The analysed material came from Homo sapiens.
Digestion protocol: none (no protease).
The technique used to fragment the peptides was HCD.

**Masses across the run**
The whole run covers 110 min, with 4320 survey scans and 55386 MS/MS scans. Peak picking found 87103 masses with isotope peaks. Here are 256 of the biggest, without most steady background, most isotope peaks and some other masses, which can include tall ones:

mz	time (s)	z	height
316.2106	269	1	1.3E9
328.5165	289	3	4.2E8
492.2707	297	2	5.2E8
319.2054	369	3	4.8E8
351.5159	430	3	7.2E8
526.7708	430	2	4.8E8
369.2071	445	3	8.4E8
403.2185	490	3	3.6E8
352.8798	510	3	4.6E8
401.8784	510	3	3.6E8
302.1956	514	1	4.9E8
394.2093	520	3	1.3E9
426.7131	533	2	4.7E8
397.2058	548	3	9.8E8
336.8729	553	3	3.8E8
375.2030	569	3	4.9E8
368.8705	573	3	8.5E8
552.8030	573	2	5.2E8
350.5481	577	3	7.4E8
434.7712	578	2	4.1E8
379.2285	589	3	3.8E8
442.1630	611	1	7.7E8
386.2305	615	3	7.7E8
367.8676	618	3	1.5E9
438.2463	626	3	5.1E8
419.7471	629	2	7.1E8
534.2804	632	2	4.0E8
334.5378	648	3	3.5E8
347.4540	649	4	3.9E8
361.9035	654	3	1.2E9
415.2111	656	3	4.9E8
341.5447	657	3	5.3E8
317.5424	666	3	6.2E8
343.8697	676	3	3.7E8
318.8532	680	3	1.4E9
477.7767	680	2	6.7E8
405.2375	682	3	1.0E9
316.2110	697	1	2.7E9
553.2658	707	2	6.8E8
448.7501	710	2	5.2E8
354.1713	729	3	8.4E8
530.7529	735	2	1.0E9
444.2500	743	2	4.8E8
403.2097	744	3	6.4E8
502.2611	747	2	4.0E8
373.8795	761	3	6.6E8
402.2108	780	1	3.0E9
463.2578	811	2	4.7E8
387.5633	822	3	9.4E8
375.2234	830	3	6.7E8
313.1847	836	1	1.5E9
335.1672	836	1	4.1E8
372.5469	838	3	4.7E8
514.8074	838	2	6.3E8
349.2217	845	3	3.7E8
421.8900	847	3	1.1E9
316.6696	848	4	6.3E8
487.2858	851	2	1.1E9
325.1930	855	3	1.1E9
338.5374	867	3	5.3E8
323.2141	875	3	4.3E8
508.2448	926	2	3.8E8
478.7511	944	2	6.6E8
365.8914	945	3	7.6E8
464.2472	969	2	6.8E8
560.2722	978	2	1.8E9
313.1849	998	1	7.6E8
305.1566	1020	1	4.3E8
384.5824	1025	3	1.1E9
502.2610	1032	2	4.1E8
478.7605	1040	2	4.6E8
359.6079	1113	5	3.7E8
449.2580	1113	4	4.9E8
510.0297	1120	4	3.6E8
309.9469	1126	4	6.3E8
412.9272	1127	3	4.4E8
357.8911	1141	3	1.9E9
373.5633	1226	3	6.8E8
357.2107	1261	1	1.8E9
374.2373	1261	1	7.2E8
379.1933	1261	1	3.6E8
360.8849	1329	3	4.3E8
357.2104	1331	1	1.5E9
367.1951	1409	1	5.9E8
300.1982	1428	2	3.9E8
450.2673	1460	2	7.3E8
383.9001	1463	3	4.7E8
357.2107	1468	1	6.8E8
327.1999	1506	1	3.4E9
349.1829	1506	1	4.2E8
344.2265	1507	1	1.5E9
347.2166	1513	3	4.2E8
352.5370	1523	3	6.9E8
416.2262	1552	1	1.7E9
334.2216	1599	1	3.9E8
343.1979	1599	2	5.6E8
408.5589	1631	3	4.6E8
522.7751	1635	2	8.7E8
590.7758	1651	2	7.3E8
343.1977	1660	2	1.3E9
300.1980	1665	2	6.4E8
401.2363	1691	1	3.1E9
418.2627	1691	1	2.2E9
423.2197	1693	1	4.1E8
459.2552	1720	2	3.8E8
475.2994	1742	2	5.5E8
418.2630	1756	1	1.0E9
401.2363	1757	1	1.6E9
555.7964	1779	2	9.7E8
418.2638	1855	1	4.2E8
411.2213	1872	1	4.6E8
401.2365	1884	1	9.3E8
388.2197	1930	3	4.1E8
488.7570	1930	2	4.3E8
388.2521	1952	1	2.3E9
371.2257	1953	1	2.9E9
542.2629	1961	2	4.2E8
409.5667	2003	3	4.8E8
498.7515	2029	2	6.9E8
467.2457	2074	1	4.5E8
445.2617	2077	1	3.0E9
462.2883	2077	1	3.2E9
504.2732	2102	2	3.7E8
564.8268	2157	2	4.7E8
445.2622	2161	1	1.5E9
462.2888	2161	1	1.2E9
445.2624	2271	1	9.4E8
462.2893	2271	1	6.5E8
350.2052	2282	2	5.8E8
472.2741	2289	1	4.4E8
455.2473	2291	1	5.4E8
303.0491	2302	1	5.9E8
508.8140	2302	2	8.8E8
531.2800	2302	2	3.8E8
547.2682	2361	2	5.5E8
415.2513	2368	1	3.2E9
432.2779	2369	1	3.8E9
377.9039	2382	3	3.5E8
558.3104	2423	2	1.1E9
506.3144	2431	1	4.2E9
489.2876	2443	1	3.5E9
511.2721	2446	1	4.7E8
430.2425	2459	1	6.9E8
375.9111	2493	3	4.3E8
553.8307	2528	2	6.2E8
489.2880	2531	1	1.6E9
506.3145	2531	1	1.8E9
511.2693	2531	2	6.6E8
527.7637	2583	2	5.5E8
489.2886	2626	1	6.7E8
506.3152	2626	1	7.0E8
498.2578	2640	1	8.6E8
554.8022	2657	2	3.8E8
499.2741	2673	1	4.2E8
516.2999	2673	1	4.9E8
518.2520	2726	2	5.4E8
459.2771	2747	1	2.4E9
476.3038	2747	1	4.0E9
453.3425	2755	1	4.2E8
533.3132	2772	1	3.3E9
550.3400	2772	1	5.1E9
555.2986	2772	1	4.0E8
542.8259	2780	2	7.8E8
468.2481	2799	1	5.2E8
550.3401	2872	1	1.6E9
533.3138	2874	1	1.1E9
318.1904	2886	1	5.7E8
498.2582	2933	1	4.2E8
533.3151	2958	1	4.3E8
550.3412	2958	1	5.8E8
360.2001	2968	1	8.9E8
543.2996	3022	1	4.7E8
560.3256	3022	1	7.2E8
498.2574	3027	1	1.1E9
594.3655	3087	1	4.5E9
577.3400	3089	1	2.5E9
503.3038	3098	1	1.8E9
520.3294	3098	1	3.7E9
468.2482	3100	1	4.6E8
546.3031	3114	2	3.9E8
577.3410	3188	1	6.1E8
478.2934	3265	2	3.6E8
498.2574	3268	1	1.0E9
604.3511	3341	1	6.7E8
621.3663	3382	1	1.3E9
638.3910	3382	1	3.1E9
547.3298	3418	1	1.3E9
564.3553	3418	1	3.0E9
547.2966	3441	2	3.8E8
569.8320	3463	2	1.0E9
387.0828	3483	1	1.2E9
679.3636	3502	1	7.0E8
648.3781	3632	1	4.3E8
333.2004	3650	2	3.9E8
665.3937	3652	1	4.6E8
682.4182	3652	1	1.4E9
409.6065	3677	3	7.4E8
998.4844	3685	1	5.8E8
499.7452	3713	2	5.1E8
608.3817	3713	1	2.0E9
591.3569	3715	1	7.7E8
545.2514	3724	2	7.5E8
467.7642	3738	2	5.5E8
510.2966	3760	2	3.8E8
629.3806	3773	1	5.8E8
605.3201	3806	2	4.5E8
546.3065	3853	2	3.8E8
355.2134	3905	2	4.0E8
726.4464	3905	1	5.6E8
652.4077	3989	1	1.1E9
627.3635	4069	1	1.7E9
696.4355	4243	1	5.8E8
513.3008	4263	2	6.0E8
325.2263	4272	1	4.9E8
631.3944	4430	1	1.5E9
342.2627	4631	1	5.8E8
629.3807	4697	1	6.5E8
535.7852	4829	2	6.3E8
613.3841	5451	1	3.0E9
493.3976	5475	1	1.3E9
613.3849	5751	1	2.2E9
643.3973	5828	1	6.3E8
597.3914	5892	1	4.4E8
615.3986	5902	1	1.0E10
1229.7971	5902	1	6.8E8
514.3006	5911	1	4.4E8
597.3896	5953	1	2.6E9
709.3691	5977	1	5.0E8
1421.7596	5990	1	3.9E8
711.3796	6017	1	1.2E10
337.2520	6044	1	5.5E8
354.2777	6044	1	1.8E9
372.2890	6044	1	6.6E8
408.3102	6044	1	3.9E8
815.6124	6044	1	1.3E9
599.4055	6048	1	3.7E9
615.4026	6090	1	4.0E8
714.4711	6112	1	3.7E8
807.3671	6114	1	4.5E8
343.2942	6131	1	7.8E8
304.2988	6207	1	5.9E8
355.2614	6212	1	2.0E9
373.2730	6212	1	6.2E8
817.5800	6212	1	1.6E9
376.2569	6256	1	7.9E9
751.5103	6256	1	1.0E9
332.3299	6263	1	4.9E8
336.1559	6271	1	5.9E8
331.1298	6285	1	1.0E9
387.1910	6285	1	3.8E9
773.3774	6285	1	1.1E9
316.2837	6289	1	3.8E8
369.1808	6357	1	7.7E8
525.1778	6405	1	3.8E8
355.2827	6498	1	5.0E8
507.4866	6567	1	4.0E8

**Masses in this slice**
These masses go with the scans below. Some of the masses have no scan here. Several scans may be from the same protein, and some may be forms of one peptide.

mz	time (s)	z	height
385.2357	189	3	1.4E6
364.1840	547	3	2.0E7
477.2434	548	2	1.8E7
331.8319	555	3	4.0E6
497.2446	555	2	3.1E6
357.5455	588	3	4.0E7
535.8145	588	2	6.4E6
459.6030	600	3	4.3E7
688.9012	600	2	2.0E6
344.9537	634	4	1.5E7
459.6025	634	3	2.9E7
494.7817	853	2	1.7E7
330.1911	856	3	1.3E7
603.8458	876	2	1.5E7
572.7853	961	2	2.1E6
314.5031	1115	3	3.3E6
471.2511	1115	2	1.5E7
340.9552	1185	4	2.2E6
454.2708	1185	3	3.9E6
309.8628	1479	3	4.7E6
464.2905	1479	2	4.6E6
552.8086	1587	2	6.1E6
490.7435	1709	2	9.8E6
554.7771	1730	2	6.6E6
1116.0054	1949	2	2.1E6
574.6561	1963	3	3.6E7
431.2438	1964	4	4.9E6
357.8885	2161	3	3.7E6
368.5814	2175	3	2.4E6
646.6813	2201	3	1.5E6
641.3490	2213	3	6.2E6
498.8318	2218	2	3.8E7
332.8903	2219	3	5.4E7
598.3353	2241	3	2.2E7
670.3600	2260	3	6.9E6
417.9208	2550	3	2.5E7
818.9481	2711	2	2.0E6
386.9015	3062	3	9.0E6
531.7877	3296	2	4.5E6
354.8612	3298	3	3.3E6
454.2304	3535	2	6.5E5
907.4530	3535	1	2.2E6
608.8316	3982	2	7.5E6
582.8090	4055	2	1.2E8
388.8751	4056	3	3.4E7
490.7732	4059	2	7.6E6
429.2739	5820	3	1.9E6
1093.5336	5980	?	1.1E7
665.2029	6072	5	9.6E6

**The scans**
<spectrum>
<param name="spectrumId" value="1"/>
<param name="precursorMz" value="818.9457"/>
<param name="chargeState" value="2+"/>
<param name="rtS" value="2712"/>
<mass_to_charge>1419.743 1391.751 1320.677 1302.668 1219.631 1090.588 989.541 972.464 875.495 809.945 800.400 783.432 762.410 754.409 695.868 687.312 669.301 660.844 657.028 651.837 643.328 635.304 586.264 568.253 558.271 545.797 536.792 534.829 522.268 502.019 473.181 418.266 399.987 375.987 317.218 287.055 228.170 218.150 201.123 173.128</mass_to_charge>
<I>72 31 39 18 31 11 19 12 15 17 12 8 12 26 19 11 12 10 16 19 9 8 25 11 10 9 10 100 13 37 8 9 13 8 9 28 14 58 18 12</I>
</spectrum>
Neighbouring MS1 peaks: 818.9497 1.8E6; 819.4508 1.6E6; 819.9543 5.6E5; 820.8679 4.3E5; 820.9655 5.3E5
Interpretation: TVIRYELNTETVKA (almost certain)
From: Myocilin (MYOC, Q99972)
Ions assigned:
mz,ion
1419.743,b(12)
218.150,y(2)
1320.677,b(11)
1391.751,a(12)
1219.631,b(10)
989.541,b(8)
651.837,b(11)-H2O++
1302.668,b(11)-H2O
201.123,b(2)
809.945,prec-H2O++
875.495,b(7)
228.170,int VK
173.128,a(2)
762.410,b(6)
1090.588,b(9)
660.844,b(11)++
536.792,b(9)-H2O++
317.218,y(3)
545.797,b(9)++
418.266,y(4)

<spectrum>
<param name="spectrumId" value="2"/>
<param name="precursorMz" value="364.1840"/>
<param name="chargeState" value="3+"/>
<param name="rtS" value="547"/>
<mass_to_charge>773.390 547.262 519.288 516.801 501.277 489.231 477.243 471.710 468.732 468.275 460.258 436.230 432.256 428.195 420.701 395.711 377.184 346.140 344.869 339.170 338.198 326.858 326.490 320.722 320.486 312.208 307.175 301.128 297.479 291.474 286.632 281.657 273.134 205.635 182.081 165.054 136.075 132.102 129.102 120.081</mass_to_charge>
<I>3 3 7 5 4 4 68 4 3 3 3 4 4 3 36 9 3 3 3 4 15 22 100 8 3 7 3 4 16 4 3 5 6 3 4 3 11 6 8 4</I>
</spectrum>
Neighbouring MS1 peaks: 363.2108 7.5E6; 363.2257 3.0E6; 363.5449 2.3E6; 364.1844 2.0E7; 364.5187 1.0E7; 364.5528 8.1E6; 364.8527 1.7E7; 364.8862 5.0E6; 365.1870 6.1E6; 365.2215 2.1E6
Interpretation: HYDRSGRSL (almost certain)
From: THO complex subunit 4 (ALYREF, Q86V81)
Ions assigned:
mz,ion
477.243,y(8)++
338.198,y(6)++
136.075,imm. Y
395.711,y(7)++
519.288,y(5)
273.134,a(2)
132.102,y(1)
471.710,b(8)-NH3++
432.256,y(4)
301.128,b(2)
501.277,y(5)-H2O
468.732,y(8)-NH3++
773.390,y(7)-NH3
286.632,b(4)++
428.195,b(7)-NH3++

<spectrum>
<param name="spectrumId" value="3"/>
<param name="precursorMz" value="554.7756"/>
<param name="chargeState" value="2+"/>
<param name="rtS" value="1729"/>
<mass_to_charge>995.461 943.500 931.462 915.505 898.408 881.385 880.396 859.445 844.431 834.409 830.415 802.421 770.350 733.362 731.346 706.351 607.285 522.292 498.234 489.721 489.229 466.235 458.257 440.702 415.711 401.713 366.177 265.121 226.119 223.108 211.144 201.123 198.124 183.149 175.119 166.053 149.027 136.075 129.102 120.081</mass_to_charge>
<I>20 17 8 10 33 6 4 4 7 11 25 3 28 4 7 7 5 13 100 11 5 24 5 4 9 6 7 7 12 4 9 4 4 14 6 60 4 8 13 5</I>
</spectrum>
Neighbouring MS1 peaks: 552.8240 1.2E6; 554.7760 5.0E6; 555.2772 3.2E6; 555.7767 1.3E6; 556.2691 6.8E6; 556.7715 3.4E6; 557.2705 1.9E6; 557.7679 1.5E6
Interpretation: LPQYRDAVM(ox) (almost certain)
From: U3 small nucleolar RNA-associated protein 25 homolog (UTP25, Q68CQ4)
Ions assigned:
mz,ion
498.234,y(8)++
166.053,y(1)
898.408,y(7)
770.350,y(6)
466.235,y(8)-CH4SO++
995.461,y(8)
943.500,b(8)
183.149,a(2)
226.119,int PQ
834.409,y(7)-CH4SO
489.721,y(8)-NH3++
915.505,a(8)
211.144,b(2)
931.462,y(8)-CH4SO
136.075,imm. Y
844.431,b(7)
731.346,int PQYRDA
706.351,y(6)-CH4SO
265.121,y(2)
881.385,y(7)-NH3
489.229,y(8)-H2O++
607.285,y(5)
201.123,y(2)-CH4SO
440.702,y(7)-H2O++
880.396,y(7)-H2O
198.124,int PQ-CO

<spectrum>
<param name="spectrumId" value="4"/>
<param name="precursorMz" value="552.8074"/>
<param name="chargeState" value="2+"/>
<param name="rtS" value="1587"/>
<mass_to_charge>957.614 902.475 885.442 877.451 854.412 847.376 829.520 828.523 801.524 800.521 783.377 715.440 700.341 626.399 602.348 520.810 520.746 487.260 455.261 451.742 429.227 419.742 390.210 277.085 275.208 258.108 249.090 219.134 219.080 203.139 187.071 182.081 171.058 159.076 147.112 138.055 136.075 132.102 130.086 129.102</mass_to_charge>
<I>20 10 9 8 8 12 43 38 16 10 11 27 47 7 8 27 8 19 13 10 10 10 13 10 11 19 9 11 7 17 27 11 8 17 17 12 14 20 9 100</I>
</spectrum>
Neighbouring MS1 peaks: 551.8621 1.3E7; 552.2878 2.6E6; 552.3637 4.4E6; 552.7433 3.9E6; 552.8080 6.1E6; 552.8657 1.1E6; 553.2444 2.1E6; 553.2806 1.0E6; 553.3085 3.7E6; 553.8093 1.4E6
Interpretation: M(ox)ELERVKAL (almost certain)
From: Bifunctional apoptosis regulator (BFAR, Q9NZS9)
Ions assigned:
mz,ion
828.523,y(7)
715.440,y(6)
520.810,prec-CH4SO++
132.102,y(1)
487.260,b(8)++
203.139,y(2)
277.085,b(2)
451.742,b(7)++
902.475,b(7)
249.090,a(2)
885.442,b(7)-NH3

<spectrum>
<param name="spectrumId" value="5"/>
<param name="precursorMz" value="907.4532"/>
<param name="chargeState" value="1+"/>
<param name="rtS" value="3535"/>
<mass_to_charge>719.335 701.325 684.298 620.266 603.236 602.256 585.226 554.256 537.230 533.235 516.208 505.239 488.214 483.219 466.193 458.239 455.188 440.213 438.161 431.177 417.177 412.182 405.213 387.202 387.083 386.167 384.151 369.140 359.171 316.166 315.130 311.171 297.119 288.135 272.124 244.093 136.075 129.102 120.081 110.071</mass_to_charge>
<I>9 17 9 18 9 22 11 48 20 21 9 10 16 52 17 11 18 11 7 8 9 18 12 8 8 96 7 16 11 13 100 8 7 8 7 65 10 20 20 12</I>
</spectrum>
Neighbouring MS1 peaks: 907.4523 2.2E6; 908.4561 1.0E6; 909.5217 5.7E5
Interpretation: NEAAFSVAV (almost certain)
From: Splicing factor 3B subunit 3 (SF3B3, Q15393)
Ions assigned:
mz,ion
315.130,b(3)
386.167,b(4)
244.093,b(2)
602.256,b(6)-H2O
533.235,b(5)
120.081,imm. F
620.266,b(6)
701.325,b(7)-H2O
369.140,b(4)-NH3
405.213,int AFSV
505.239,a(5)
516.208,b(5)-NH3
719.335,b(7)
603.236,b(6)-NH3
272.124,int EAA

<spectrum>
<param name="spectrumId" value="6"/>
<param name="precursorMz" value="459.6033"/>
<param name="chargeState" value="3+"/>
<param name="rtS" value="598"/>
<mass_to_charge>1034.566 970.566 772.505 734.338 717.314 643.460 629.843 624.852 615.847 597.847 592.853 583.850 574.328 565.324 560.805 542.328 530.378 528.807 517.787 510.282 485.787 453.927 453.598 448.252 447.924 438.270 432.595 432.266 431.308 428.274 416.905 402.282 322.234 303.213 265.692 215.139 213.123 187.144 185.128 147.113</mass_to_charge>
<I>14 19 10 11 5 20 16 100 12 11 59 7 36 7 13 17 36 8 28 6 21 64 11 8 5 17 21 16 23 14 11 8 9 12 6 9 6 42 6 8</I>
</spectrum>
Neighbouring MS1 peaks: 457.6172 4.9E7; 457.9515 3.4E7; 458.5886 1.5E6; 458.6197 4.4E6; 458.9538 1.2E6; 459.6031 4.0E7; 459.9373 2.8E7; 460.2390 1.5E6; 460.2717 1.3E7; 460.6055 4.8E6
Interpretation: KTIDM(ox)ELVKRK (almost certain)
From: Transforming growth factor beta-1 proprotein (TGFB1, P01137)
Ions assigned:
mz,ion
624.852,y(10)++
453.927,prec-NH3+++
592.853,y(10)-CH4SO++
187.144,int TI-CO
530.378,y(4)
574.328,y(9)++
517.787,y(8)++
431.308,y(3)
485.787,y(8)-CH4SO++
643.460,y(5)
970.566,y(8)-CH4SO
438.270,prec-CH4SO+++
542.328,y(9)-CH4SO++
1034.566,y(8)
615.847,b(10)++
303.213,y(2)
734.338,b(6)
453.598,prec-H2O+++
416.905,y(10)+++
772.505,y(6)
215.139,int TI
322.234,y(5)++
147.113,y(1)
565.324,y(9)-H2O++
213.123,b(2)-NH3
265.692,y(4)++
717.314,b(6)-NH3

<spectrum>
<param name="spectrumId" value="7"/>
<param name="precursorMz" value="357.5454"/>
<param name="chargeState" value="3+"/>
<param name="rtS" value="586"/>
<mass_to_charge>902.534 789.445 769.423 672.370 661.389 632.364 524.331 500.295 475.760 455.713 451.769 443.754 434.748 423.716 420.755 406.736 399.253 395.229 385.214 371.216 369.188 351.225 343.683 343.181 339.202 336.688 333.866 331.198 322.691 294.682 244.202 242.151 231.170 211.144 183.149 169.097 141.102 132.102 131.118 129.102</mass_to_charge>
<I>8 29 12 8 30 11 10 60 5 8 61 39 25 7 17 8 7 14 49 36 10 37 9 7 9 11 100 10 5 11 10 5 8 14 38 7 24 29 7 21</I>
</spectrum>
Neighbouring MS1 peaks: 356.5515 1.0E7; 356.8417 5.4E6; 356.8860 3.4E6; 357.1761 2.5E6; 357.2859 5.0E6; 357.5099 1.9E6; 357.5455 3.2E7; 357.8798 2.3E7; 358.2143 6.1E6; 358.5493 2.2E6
Interpretation: APLQHRHVL (almost certain)
From: Midnolin (MIDN, Q504T8)
Ions assigned:
mz,ion
333.866,y(8)+++
451.769,y(7)++
500.295,y(8)++
661.389,y(5)
789.445,y(6)
132.102,y(1)
141.102,a(2)
395.229,y(6)++
769.423,int PLQHRH
632.364,int PLQHR
524.331,y(4)
331.198,y(5)++
339.202,int PLQ
231.170,y(2)
902.534,y(7)
169.097,b(2)

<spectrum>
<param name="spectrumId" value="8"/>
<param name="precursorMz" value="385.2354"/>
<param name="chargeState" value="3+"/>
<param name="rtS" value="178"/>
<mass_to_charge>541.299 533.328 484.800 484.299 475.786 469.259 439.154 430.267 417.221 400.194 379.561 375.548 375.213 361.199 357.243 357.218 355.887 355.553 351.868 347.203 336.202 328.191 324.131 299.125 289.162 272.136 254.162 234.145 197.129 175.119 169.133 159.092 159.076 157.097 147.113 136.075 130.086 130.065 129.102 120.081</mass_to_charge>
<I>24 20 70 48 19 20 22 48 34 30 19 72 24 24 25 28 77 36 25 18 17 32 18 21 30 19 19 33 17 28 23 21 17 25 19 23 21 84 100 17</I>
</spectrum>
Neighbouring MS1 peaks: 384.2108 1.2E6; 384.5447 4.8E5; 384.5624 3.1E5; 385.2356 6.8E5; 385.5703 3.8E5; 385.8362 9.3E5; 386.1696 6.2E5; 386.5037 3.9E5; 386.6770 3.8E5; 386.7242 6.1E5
Interpretation: KLKEPQPVSK (highly likely)
From: Zinc finger protein 532 (ZNF532, Q9HCE3)
Ions assigned:
mz,ion
129.102,y(1)-H2O
430.267,y(4)
234.145,y(2)
328.191,y(6)++
541.299,y(5)-NH3
130.086,y(1)-NH3
147.113,y(1)
379.561,prec-NH3+++

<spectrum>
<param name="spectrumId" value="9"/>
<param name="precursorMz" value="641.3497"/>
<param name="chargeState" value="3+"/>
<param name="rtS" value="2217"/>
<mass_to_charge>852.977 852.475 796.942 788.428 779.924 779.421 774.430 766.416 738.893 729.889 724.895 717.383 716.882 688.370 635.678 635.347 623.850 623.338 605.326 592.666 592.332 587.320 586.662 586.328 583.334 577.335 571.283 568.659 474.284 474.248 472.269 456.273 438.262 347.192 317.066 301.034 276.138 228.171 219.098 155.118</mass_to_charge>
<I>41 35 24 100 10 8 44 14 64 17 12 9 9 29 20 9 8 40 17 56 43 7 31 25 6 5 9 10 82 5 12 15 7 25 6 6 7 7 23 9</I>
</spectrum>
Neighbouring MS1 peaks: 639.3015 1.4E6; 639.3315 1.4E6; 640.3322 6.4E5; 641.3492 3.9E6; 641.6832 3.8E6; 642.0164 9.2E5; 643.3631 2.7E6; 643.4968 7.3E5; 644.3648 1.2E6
Interpretation: RTVIRYELNTETVKAE (highly likely)
From: Myocilin (MYOC, Q99972)
Ions assigned:
mz,ion
788.428,b(13)++
738.893,b(12)++
852.977,b(14)++ iso1
852.475,b(14)++
688.370,b(11)++
347.192,y(3)
219.098,y(2)
635.678,prec-NH3+++
729.889,b(12)-H2O++
779.924,b(13)-H2O++ iso1
635.347,prec-H2O+++
779.421,b(13)-H2O++
623.850,b(10)++

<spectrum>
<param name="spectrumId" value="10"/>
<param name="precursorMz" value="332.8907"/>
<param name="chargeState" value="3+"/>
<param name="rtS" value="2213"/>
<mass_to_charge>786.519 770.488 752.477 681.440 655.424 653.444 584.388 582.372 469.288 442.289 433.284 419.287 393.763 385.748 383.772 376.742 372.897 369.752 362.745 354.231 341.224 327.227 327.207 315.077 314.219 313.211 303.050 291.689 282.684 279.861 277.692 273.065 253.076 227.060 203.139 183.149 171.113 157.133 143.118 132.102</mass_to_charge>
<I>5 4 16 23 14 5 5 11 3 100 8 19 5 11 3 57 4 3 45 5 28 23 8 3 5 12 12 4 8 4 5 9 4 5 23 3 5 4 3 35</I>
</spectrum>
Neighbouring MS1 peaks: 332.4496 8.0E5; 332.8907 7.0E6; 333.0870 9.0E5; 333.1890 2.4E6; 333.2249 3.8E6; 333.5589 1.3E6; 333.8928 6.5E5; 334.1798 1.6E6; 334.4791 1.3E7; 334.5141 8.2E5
Interpretation: LPSRKLVAL (highly likely)
From: Proteasome assembly chaperone 2 (PSMG2, Q969U7)
Ions assigned:
mz,ion
442.289,y(8)++
132.102,y(1)
203.139,y(2)
681.440,int PSRKLV
582.372,b(5)
433.284,b(8)++
282.684,b(5)-H2O++
786.519,y(7)
393.763,y(7)++
291.689,b(5)++
469.288,int PSRK
183.149,a(2)

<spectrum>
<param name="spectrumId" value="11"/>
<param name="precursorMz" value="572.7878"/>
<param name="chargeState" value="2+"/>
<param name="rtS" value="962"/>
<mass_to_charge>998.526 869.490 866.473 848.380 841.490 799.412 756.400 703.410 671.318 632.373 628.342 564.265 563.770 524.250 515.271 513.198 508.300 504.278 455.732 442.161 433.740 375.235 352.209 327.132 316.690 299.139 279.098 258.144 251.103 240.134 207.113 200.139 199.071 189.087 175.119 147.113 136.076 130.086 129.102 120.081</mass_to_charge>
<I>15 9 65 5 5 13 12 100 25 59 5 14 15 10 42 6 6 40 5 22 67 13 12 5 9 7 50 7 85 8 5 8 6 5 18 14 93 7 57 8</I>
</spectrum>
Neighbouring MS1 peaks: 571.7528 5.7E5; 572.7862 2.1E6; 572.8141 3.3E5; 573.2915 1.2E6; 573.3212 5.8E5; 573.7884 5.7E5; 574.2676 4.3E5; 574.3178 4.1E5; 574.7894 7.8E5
Interpretation: DYYAKEVTR (almost certain)
From: Transforming growth factor beta-1 proprotein (TGFB1, P01137)
Ions assigned:
mz,ion
703.410,y(6)
136.076,imm. Y
251.103,a(2)
433.740,y(7)++
866.473,y(7)
632.373,y(5)
279.098,b(2)
515.271,y(8)++
504.278,y(4)
442.161,b(3)
175.119,y(1)
375.235,y(3)
352.209,y(6)++
316.690,y(5)++
240.134,int KE-H2O
200.139,int AK
258.144,int KE
299.139,int YY-CO
513.198,b(4)
327.132,int YY

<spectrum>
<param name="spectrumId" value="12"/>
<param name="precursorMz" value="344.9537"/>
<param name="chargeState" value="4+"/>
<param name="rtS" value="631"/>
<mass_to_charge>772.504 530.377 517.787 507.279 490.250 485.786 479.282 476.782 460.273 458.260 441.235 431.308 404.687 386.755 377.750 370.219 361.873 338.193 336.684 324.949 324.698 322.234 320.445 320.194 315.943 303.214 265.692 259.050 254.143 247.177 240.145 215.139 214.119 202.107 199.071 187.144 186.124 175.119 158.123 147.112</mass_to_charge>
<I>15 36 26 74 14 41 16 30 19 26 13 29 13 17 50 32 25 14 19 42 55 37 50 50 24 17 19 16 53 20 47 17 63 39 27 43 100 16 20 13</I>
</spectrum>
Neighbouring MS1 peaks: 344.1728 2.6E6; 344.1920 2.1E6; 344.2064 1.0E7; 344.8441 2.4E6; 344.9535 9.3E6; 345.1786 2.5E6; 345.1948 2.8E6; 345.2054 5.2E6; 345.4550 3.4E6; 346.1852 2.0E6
Same neutral mass as scan 6, in a different charge state. Shared peaks include that scan's y(1), y(2), y(3), y(4), y(4)++, y(5)++, y(6) and y(8)++.
Interpretation: KTIDM(ox)ELVKRK (almost certain)
From: Transforming growth factor beta-1 proprotein (TGFB1, P01137)
Ions assigned:
mz,ion
377.750,y(6)-H2O++
485.786,y(8)-CH4SO++
322.234,y(5)++
530.377,y(4)
431.308,y(3)
458.260,b(4)
517.787,y(8)++
265.692,y(4)++
460.273,y(7)++
386.755,y(6)++
303.214,y(2)
772.504,y(6)
147.112,y(1)
441.235,b(4)-NH3

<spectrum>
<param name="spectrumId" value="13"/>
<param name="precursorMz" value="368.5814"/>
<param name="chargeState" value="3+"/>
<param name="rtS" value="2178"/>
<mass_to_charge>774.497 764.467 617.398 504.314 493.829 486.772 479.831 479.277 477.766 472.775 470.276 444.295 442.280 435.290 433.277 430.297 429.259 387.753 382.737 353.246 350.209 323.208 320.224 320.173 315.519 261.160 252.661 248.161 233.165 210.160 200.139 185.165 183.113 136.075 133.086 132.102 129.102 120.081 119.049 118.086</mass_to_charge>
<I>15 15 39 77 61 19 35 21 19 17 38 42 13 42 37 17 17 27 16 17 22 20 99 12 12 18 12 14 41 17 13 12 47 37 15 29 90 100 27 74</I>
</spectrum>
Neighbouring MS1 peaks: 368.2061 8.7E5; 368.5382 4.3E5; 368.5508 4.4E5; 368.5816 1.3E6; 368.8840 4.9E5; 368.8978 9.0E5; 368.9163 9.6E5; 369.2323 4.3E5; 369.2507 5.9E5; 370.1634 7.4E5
Interpretation: YRVKVKLVV (almost certain)
From: Beta-arrestin-2 (ARRB2, P32121)
Ions assigned:
mz,ion
118.086,y(1)
493.829,b(8)++
444.295,b(7)++
435.290,b(7)-H2O++
136.075,imm. Y
387.753,b(6)++
774.497,b(6)
320.173,b(2)

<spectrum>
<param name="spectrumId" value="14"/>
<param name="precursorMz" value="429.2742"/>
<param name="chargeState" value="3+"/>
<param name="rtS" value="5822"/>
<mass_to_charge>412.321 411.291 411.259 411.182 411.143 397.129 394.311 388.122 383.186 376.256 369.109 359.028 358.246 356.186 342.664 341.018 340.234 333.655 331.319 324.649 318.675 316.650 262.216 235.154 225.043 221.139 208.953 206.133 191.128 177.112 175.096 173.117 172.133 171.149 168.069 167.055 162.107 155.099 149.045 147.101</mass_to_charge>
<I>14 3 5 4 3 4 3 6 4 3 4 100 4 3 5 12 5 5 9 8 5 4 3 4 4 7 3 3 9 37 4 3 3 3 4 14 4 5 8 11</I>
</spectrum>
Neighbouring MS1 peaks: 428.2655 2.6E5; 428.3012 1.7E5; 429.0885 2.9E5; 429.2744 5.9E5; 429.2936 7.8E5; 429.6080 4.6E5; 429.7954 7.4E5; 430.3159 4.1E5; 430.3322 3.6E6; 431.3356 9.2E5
Interpretation: no confident match

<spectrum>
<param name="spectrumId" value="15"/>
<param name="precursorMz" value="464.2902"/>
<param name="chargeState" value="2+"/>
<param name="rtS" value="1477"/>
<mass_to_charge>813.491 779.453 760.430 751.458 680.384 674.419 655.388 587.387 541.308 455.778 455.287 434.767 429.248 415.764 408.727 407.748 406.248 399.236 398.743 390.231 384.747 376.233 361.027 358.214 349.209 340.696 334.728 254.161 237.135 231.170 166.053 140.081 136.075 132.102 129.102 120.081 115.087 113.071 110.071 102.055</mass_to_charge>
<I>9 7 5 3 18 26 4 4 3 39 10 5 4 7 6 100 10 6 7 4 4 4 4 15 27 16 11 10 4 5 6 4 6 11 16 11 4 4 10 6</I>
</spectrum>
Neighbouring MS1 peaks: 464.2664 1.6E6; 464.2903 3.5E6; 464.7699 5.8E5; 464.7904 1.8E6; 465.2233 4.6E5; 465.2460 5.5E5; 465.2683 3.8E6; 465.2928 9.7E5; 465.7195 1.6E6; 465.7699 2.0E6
Interpretation: PRSSLRVL (almost certain)
From: Splicing factor 3B subunit 3 (SF3B3, Q15393)
Ions assigned:
mz,ion
455.778,prec-NH3++
349.209,b(6)++
674.419,y(6)
680.384,b(6)-NH3
340.696,b(6)-NH3++
132.102,y(1)
254.161,b(2)
455.287,prec-H2O++
813.491,y(7)-NH3
398.743,b(7)++
415.764,y(7)++
779.453,b(7)-NH3
231.170,y(2)
237.135,b(2)-NH3
390.231,b(7)-NH3++
587.387,y(5)
541.308,b(5)

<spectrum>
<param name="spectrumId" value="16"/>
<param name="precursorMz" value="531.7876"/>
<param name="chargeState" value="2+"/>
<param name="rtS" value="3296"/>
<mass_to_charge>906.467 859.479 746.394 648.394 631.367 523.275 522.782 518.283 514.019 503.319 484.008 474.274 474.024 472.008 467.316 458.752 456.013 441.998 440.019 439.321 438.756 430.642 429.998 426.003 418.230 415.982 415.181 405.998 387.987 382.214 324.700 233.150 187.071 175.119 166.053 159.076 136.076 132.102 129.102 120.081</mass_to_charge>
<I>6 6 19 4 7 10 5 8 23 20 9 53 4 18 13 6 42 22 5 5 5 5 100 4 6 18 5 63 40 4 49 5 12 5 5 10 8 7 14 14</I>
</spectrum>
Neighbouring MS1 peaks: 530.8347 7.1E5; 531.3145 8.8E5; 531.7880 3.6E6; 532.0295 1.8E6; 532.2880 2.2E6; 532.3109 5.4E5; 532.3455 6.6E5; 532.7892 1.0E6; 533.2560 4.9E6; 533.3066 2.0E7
Interpretation: DALDLFRGR (almost certain)
From: DNA primase large subunit (PRIM2, P49643)
Ions assigned:
mz,ion
474.274,y(8)++
324.700,y(5)++
746.394,y(6)-NH3
120.081,imm. F
187.071,b(2)
159.076,a(2)
523.275,prec-NH3++
518.283,y(4)-NH3
631.367,y(5)-NH3
859.479,y(7)-NH3
438.756,y(7)++
522.782,prec-H2O++
415.181,b(4)
175.119,y(1)
382.214,y(6)++
648.394,y(5)

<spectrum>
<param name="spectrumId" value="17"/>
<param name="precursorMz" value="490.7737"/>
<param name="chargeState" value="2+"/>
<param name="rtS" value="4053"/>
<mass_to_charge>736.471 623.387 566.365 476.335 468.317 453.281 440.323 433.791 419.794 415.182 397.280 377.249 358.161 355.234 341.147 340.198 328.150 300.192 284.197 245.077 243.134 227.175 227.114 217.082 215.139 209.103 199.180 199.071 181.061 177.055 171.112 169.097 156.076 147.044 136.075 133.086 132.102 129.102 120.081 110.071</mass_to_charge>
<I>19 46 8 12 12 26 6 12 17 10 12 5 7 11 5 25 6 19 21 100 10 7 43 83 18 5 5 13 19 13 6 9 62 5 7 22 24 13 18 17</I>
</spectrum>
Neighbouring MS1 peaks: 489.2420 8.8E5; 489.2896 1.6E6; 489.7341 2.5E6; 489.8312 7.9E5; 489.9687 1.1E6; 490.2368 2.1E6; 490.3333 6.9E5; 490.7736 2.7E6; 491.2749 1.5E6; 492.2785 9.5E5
Interpretation: DELGIILAH (almost certain)
From: Bifunctional purine biosynthesis protein ATIC (ATIC, P31939)
Ions assigned:
mz,ion
245.077,b(2)
217.082,a(2)
156.076,y(1)
623.387,y(6)
227.114,y(2)
453.281,y(4)
340.198,y(3)
284.197,int LGI
736.471,y(7)
215.139,int EL-CO
110.071,imm. H
397.280,int LGII
415.182,b(4)
243.134,int EL
566.365,y(5)
358.161,b(3)
227.175,int II
171.112,int LG
209.103,y(2)-H2O
199.180,int II-CO

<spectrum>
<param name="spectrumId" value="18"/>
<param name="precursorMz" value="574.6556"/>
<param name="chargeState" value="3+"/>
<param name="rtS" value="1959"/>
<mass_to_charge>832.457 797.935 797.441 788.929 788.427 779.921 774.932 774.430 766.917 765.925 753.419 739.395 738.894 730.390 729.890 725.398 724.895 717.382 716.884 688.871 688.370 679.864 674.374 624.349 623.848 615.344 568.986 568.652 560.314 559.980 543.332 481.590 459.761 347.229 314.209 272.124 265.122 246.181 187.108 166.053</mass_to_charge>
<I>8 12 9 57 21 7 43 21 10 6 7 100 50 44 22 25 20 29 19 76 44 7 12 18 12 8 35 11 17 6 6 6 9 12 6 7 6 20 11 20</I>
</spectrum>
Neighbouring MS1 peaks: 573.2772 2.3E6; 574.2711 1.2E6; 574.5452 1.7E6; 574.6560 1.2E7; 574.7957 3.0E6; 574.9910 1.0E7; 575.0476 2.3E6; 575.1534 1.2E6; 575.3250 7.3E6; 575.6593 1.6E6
Compared with scan 9, the neutral mass is about 200.08 Da lighter. Shared peaks include that scan's b(10)++, b(11)++, b(12)++ and b(13)++.
Interpretation: RTVIRYELNTETVK (highly likely)
From: Myocilin (MYOC, Q99972)
Ions assigned:
mz,ion
738.894,b(12)++
688.370,b(11)++
568.986,prec-NH3+++
729.890,b(12)-H2O++
774.430,y(13)-H2O++
788.427,b(13)++
246.181,y(2)
347.229,y(3)
623.848,b(10)++
568.652,prec-H2O+++
459.761,b(7)++
779.921,b(13)-NH3++
314.209,int TVI

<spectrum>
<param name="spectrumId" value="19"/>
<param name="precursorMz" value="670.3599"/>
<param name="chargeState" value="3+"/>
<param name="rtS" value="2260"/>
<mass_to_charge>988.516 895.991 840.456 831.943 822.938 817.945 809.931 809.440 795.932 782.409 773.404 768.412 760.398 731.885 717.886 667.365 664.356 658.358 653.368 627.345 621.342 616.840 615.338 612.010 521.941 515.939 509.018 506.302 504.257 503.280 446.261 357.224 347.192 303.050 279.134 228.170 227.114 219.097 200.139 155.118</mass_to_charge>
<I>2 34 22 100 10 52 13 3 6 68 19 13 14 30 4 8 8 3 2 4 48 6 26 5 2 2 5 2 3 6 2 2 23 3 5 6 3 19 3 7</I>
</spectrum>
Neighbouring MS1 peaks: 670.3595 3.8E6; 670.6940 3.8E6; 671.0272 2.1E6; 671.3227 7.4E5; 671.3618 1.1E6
Against scan 9, this peptide measures about 87.03 Da heavier. Shared peaks include that scan's y(2) and y(3). Shifted by that mass, divided by the ion's charge: that scan's b(10)++ to 667.365 (b(11)++ here), b(11)++ to 731.885 (b(12)++ here), b(12)++ to 782.409 (b(13)++ here), b(13)++ to 831.943 (b(14)++ here), b(14)++ to 895.991 (b(15)++ here).
Interpretation: SRTVIRYELNTETVKAE (almost certain)
From: Myocilin (MYOC, Q99972)
Ions assigned:
mz,ion
831.943,b(14)++
782.409,b(13)++
895.991,b(15)++
731.885,b(12)++
347.192,y(3)
773.404,b(13)-H2O++
219.097,y(2)
822.938,b(14)-H2O++
664.356,prec-H2O+++
667.365,b(11)++
228.170,int VK
616.840,b(10)++
503.280,b(8)++
200.139,int KA
658.358,b(11)-H2O++
227.114,b(2)-NH3
446.261,y(4)
357.224,b(6)++
988.516,b(8)-NH3

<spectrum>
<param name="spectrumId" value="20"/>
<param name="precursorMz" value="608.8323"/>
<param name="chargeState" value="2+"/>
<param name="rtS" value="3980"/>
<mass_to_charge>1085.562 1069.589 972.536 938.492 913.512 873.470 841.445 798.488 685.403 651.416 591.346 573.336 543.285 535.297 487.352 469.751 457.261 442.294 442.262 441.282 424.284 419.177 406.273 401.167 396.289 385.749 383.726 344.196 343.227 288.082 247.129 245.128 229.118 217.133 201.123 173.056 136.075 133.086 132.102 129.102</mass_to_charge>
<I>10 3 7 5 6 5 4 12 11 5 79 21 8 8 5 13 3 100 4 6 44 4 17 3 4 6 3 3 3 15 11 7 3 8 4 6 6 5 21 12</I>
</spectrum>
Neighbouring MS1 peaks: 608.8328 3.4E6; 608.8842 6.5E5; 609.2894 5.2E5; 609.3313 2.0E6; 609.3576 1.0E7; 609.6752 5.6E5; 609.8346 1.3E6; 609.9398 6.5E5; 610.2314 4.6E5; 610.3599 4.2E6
Interpretation: FPVKNVIDGDL (almost certain)
From: Splicing factor 3B subunit 3 (SF3B3, Q15393)
Ions assigned:
mz,ion
132.102,y(1)
288.082,int DGD
798.488,b(7)
685.403,b(6)
247.129,y(2)
1085.562,b(10)
543.285,b(10)++
217.133,a(2)
535.297,y(10)++
245.128,b(2)
972.536,y(9)
913.512,b(8)
441.282,int VKNV
873.470,y(8)
651.416,int PVKNVI
419.177,y(4)
344.196,b(3)
1069.589,y(10)
229.118,y(2)-H2O
401.167,y(4)-H2O
457.261,b(8)++

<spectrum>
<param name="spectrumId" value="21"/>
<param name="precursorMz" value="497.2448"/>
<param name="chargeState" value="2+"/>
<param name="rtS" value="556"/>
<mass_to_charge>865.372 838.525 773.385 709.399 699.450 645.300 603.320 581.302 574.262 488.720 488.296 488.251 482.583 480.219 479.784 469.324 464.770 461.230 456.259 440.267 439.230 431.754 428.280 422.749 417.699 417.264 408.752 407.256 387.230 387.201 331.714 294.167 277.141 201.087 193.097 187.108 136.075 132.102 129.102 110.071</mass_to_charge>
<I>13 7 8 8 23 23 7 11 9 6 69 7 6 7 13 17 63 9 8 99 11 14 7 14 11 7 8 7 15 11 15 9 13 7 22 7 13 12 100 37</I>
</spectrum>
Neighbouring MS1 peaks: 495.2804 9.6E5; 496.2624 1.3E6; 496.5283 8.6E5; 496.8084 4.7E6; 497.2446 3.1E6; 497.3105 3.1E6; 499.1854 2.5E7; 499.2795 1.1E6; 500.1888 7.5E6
Interpretation: GYKAGM(ox)THI (highly likely)
From: Large ribosomal subunit protein uL3 (RPL3, P39023)
Ions assigned:
mz,ion
110.071,imm. H
645.300,y(6)
193.097,a(2)
136.075,imm. Y
132.102,y(1)
387.201,y(7)++
581.302,y(6)-CH4SO
574.262,y(5)
709.399,y(7)-CH4SO

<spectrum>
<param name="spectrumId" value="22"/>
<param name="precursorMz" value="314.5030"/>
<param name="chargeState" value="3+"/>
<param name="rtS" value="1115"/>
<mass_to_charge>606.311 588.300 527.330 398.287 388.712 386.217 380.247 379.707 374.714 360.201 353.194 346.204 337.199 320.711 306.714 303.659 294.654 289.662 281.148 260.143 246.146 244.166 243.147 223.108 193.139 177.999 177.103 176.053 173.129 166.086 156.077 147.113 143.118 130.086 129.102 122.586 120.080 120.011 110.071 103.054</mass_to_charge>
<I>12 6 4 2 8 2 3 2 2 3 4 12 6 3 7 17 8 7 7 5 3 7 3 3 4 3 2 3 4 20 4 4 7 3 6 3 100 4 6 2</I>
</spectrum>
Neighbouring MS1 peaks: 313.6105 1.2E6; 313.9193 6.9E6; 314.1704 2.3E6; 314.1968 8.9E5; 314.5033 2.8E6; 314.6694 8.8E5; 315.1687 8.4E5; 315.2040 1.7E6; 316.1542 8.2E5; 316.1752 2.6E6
Interpretation: APRHGSLGF (almost certain)
From: Large ribosomal subunit protein uL3 (RPL3, P39023)
Ions assigned:
mz,ion
120.080,imm. F
166.086,y(1)
303.659,b(6)++
606.311,b(6)
388.712,b(8)++
294.654,b(6)-H2O++
110.071,imm. H
588.300,b(6)-H2O
260.143,b(5)++
360.201,b(7)++
223.108,y(2)
379.707,b(8)-H2O++

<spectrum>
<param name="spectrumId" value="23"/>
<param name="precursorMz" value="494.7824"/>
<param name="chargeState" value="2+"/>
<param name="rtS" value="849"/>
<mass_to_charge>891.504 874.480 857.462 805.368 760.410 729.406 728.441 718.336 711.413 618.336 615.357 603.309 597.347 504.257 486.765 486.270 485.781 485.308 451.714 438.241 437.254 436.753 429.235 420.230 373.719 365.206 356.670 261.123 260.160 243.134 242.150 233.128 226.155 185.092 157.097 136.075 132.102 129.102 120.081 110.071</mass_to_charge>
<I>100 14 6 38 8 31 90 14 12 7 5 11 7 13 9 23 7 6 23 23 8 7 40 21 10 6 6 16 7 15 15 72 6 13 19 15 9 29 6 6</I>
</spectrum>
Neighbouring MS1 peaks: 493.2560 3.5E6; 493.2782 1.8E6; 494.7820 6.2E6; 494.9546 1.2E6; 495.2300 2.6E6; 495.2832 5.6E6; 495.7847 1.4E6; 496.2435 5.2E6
Interpretation: PYSRPKQL (almost certain)
From: THO complex subunit 4 (ALYREF, Q86V81)
Ions assigned:
mz,ion
891.504,y(7)
728.441,y(6)
233.128,a(2)
429.235,b(7)++
729.406,b(6)
486.270,prec-NH3++
420.230,b(7)-H2O++
261.123,b(2)
136.075,imm. Y
242.150,y(2)-H2O
243.134,y(2)-NH3
874.480,y(7)-NH3
504.257,b(4)
711.413,y(6)-NH3
132.102,y(1)
437.254,y(7)-H2O++
260.160,y(2)
485.781,prec-H2O++
857.462,b(7)
226.155,int PK
485.308,y(4)
365.206,b(6)++

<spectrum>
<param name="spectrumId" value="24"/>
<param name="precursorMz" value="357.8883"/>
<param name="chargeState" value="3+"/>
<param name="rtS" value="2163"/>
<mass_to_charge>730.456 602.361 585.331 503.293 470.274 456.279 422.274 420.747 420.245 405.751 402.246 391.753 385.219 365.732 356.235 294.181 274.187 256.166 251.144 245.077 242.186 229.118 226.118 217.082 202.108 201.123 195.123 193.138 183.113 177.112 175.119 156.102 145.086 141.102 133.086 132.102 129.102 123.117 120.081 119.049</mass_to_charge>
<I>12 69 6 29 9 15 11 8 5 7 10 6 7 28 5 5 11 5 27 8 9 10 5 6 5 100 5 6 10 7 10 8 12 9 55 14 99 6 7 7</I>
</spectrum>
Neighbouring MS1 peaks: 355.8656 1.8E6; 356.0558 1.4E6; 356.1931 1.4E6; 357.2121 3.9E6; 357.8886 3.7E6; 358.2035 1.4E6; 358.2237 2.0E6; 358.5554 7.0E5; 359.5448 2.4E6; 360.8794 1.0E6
Interpretation: DLIKVTQVR (almost certain)
From: Protein THEMIS2 (THEMIS2, Q5TEJ8)
Ions assigned:
mz,ion
201.123,a(2)
602.361,y(5)
503.293,y(4)
365.732,y(6)++
730.456,y(6)
274.187,y(2)
422.274,y(7)++
402.246,y(3)
175.119,y(1)
229.118,b(2)
242.186,int IK
385.219,y(3)-NH3
585.331,y(5)-NH3

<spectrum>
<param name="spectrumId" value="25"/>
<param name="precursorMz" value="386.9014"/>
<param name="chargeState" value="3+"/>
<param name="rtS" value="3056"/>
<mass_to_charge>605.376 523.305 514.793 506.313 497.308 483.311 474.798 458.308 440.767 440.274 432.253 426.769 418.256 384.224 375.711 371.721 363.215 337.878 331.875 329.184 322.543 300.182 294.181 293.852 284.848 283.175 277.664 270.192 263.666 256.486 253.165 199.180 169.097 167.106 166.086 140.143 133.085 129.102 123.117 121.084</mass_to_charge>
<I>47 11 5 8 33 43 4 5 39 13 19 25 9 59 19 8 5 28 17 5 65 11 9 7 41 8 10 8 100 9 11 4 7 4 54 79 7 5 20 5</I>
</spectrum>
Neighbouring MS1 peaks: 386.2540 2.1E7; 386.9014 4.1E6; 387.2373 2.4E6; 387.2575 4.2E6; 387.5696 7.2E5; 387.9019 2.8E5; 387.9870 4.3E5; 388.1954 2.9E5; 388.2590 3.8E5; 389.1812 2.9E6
Interpretation: LRFHGRLLF (almost certain)
From: BTB/POZ domain-containing adapter for CUL3-mediated RhoA degradation protein 1 (KCTD13, Q8WZ19)
Ions assigned:
mz,ion
384.224,b(6)++
166.086,y(1)
605.376,y(5)
440.767,b(7)++
497.308,b(8)++
375.711,b(6)-NH3++
432.253,b(7)-NH3++
253.165,b(2)-NH3
523.305,y(8)++
277.664,b(4)++
371.721,y(6)++
270.192,b(2)
514.793,y(8)-NH3++

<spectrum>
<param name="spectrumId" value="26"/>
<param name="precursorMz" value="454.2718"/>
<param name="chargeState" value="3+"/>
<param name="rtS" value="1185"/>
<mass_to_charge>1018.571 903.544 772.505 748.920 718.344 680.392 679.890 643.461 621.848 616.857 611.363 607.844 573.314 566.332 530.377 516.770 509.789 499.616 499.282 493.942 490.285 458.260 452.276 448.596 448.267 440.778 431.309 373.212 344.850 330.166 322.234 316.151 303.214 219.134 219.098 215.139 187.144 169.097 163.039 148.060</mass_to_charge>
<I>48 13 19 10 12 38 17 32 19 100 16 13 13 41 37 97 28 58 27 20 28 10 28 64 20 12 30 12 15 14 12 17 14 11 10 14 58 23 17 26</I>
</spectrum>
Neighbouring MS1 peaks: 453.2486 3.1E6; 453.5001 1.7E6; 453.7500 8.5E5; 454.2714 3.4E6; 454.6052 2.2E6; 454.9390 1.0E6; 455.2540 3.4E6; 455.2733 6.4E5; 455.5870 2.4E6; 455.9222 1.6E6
Relative to scan 12, the neutral mass is about 15.99 Da lighter. Shared peaks include that scan's b(4), y(2), y(3), y(4), y(5)++ and y(6). Shifted by that mass, divided by the ion's charge: scan 12's y(7)++ to 452.276, y(8)++ to 509.789.
Interpretation: KTIDMELVKRK (almost certain)
From: Transforming growth factor beta-1 proprotein (TGFB1, P01137)
Ions assigned:
mz,ion
616.857,y(10)++
448.596,prec-NH3+++
187.144,int TI-CO
1018.571,y(8)
566.332,y(9)++
530.377,y(4)
643.461,y(5)
431.309,y(3)
452.276,y(7)++
509.789,y(8)++
448.267,prec-H2O+++
772.505,y(6)
303.214,y(2)
330.166,int TID
215.139,int TI
607.844,b(10)++
903.544,y(7)
322.234,y(5)++
718.344,b(6)
458.260,b(4)

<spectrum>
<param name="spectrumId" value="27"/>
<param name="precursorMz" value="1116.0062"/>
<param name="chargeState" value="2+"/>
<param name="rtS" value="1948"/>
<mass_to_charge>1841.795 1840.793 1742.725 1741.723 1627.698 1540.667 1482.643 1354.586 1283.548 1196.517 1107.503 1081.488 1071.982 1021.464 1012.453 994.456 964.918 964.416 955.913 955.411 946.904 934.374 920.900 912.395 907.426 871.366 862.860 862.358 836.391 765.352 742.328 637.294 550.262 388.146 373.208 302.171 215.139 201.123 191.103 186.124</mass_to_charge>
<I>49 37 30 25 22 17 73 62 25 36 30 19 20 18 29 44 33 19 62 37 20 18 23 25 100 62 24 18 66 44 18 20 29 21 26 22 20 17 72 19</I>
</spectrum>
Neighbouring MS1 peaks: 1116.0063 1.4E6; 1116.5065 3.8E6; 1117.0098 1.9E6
Interpretation: unassigned

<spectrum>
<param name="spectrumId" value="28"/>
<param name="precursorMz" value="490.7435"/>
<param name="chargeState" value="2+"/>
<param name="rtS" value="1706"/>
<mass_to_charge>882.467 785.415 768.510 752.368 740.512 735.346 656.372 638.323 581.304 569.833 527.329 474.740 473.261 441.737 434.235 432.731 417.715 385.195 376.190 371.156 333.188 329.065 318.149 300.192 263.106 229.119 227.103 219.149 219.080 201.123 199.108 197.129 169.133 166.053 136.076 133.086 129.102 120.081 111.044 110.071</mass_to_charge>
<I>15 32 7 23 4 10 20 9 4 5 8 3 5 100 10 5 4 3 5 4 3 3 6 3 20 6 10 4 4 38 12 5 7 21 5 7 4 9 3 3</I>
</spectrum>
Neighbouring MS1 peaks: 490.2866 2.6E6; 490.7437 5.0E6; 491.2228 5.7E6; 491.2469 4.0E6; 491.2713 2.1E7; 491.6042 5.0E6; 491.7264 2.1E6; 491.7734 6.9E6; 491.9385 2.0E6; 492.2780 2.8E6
Interpretation: DINGFTTGR (almost certain)
From: Transforming growth factor beta-1 proprotein (TGFB1, P01137)
Ions assigned:
mz,ion
201.123,a(2)
752.368,y(7)
735.346,y(7)-NH3
434.235,y(4)
638.323,y(6)
120.081,imm. F
229.119,b(2)
581.304,y(5)
333.188,y(3)

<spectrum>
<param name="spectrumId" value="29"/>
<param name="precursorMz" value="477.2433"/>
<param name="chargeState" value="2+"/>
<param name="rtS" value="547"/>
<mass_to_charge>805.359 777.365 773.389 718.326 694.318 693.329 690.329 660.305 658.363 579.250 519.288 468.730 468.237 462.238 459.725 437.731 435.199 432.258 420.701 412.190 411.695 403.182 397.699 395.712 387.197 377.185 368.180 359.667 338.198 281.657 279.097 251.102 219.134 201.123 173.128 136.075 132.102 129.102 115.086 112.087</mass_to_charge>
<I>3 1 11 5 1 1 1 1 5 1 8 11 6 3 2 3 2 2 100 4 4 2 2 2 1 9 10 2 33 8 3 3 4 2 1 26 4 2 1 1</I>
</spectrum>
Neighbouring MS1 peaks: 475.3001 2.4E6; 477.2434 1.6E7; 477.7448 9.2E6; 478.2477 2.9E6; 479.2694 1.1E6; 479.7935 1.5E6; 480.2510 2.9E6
Relative to scan 2, this peptide measures about 137.06 Da lighter. Recurring here: that scan's y(1), y(4), y(5), y(6)++ and y(7)++.
Interpretation: YDRSGRSL (almost certain)
From: THO complex subunit 4 (ALYREF, Q86V81)
Ions assigned:
mz,ion
338.198,y(6)++
136.075,imm. Y
773.389,y(7)-NH3
468.730,prec-NH3++
368.180,b(6)++
519.288,y(5)
468.237,prec-H2O++
658.363,y(6)-NH3
718.326,b(6)-NH3
219.134,y(2)
132.102,y(1)
411.695,b(7)++
251.102,a(2)
279.097,b(2)
805.359,b(7)-NH3
395.712,y(7)++
435.199,b(3)
432.258,y(4)
359.667,b(6)-NH3++
201.123,y(2)-H2O
403.182,b(7)-NH3++
112.087,imm. R-NH3
579.250,b(5)
387.197,y(7)-NH3++

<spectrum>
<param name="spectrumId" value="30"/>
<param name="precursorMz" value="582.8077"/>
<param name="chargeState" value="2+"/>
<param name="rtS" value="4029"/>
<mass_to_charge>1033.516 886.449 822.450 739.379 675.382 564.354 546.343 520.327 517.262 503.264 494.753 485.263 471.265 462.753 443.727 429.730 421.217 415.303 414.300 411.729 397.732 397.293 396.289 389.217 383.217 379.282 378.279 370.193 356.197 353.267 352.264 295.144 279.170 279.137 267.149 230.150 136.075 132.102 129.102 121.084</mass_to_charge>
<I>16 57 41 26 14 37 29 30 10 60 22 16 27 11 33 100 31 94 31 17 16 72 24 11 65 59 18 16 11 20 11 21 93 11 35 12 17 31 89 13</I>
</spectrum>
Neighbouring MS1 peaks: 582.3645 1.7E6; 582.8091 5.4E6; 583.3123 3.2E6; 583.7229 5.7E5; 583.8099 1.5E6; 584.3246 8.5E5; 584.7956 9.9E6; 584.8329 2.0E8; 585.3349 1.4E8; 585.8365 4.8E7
Interpretation: KTKSM(ox)FFFL (almost certain)
From: Splicing factor 3B subunit 3 (SF3B3, Q15393)
Ions assigned:
mz,ion
279.170,y(2)
886.449,b(7)
822.450,b(7)-CH4SO
443.727,b(7)++
132.102,y(1)
739.379,b(6)
1033.516,b(8)
370.193,b(6)++
675.382,b(6)-CH4SO
230.150,b(2)
517.262,b(8)++

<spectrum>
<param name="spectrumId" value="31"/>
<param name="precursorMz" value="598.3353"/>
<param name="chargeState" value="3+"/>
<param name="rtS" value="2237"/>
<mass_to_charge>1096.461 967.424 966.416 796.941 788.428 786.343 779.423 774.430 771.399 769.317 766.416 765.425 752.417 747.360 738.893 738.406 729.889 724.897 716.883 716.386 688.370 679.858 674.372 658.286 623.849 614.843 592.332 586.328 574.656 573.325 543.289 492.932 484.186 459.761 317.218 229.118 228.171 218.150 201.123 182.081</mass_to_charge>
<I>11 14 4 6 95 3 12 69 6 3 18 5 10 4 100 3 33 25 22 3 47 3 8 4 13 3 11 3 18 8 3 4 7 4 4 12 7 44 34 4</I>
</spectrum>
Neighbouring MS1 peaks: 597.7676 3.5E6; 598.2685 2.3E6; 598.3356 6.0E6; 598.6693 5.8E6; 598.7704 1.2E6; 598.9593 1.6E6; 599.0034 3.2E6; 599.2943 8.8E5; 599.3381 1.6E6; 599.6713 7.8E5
Relative to scan 18, the neutral mass is about 71.04 Da heavier. The peaks in common include that scan's b(7)++, b(10)++, b(11)++, b(12)++ and b(13)++. Shifted by that mass: that scan's y(2) to 317.218 (y(3) here).
Interpretation: RTVIRYELNTETVKA (highly likely)
From: Myocilin (MYOC, Q99972)
Ions assigned:
mz,ion
738.893,b(12)++
788.428,b(13)++
688.370,b(11)++
218.150,y(2)
201.123,y(2)-NH3
729.889,b(12)-H2O++
623.849,b(10)++
779.423,b(13)-H2O++
592.332,prec-H2O+++
573.325,b(9)++
228.171,int VK
459.761,b(7)++
317.218,y(3)
614.843,b(10)-H2O++
679.858,b(11)-NH3++

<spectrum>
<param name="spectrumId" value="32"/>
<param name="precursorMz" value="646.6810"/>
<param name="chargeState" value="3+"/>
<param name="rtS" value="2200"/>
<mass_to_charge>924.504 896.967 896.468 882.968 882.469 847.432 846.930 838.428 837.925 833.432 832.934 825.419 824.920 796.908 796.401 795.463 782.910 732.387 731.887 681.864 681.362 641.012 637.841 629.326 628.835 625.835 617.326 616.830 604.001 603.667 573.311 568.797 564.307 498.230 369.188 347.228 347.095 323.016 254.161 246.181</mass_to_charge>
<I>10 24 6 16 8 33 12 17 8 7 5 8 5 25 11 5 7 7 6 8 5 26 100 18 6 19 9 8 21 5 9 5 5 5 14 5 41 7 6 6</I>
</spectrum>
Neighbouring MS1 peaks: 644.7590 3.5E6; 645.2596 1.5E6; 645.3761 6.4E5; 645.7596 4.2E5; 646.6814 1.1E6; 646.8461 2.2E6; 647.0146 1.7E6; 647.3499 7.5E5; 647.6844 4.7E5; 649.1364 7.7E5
Relative to scan 18, this peptide measures about 216.08 Da heavier. Shared peaks include scan 18's y(2) and y(3). Moved by the same mass, divided by the ion's charge: that scan's b(10)++ to 731.887 (b(12)++ here), b(11)++ to 796.401 (b(13)++ here), b(12)++ to 846.930 (b(14)++ here), b(13)++ to 896.468 (b(15)++ here).
Interpretation: ESRTVIRYELNTETVK (highly likely)
From: Myocilin (MYOC, Q99972)
Ions assigned:
mz,ion
641.012,prec-NH3+++
846.930,b(14)++
796.401,b(13)++
837.925,b(14)-H2O++
681.864,b(11)++ iso1
732.387,b(12)++ iso1
896.468,b(15)++
731.887,b(12)++
246.181,y(2)
681.362,b(11)++
603.667,y(15)+++
347.228,y(3)

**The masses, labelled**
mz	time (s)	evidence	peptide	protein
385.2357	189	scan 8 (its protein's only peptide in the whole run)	KLKEPQPVSK	ZNF532 (rests on one peptide)
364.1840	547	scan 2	HYDRSGRSL	ALYREF
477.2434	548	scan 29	YDRSGRSL	ALYREF
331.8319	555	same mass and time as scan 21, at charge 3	GYKAGM(ox)THI	RPL3
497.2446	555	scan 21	GYKAGM(ox)THI	RPL3
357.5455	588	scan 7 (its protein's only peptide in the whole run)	APLQHRHVL	MIDN (rests on one peptide)
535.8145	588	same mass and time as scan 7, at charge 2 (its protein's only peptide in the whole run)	APLQHRHVL	MIDN (rests on one peptide)
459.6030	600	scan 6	KTIDM(ox)ELVKRK	TGFB1
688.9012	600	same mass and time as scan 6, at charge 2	KTIDM(ox)ELVKRK	TGFB1
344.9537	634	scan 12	KTIDM(ox)ELVKRK	TGFB1
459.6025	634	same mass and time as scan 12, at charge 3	KTIDM(ox)ELVKRK	TGFB1
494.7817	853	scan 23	PYSRPKQL	ALYREF
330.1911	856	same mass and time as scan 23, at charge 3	PYSRPKQL	ALYREF
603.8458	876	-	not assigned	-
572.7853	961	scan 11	DYYAKEVTR	TGFB1
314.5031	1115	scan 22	APRHGSLGF	RPL3
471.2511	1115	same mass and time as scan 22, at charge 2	APRHGSLGF	RPL3
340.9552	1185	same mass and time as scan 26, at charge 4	KTIDMELVKRK	TGFB1
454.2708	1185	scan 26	KTIDMELVKRK	TGFB1
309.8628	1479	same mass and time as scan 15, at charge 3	PRSSLRVL	SF3B3
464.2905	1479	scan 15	PRSSLRVL	SF3B3
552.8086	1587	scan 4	M(ox)ELERVKAL	BFAR
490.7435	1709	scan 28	DINGFTTGR	TGFB1
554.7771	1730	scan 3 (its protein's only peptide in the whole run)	LPQYRDAVM(ox)	UTP25 (rests on one peptide)
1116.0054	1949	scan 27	not assigned	-
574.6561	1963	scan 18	RTVIRYELNTETVK	MYOC
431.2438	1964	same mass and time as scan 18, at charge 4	RTVIRYELNTETVK	MYOC
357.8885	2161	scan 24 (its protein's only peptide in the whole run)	DLIKVTQVR	THEMIS2 (rests on one peptide)
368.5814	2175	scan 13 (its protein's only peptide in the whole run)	YRVKVKLVV	ARRB2 (rests on one peptide)
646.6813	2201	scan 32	ESRTVIRYELNTETVK	MYOC
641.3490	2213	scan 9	RTVIRYELNTETVKAE	MYOC
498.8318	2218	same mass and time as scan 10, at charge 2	LPSRKLVAL	PSMG2
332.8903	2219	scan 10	LPSRKLVAL	PSMG2
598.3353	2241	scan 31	RTVIRYELNTETVKA	MYOC
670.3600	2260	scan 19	SRTVIRYELNTETVKAE	MYOC
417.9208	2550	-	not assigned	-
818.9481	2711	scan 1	TVIRYELNTETVKA	MYOC
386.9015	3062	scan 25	LRFHGRLLF	KCTD13
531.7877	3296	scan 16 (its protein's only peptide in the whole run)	DALDLFRGR	PRIM2 (rests on one peptide)
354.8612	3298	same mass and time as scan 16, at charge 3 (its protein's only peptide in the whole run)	DALDLFRGR	PRIM2 (rests on one peptide)
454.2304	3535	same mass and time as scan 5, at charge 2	NEAAFSVAV	SF3B3
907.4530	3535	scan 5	NEAAFSVAV	SF3B3
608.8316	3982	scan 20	FPVKNVIDGDL	SF3B3
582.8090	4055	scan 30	KTKSM(ox)FFFL	SF3B3
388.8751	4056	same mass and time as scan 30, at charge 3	KTKSM(ox)FFFL	SF3B3
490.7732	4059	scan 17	DELGIILAH	ATIC
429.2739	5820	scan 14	not assigned	-
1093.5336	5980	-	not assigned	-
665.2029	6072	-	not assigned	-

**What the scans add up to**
- Scans 1, 9, 18, 19, 31 and 32: 6 peptides of Myocilin (MYOC, Q99972). These scans cover residues 340-357 of its 504 residues.
- Scans 2, 23 and 29: 3 peptides of THO complex subunit 4 (ALYREF, Q86V81). These scans cover residues 76-83 and 138-146 of its 257 residues.
- Scans 5, 15, 20 and 30: 4 peptides of Splicing factor 3B subunit 3 (SF3B3, Q15393). These scans cover residues 294-302, 431-438, 885-893 and 1168-1178 of its 1217 residues.
- Scans 6, 11, 12, 26 and 28: 3 peptides of Transforming growth factor beta-1 proprotein (TGFB1, P01137). These scans cover residues 34-44, 102-110 and 235-243 of its 390 residues.
- Scans 21 and 22: 2 peptides of Large ribosomal subunit protein uL3 (RPL3, P39023). These scans cover residues 8-16 and 48-56 of its 403 residues.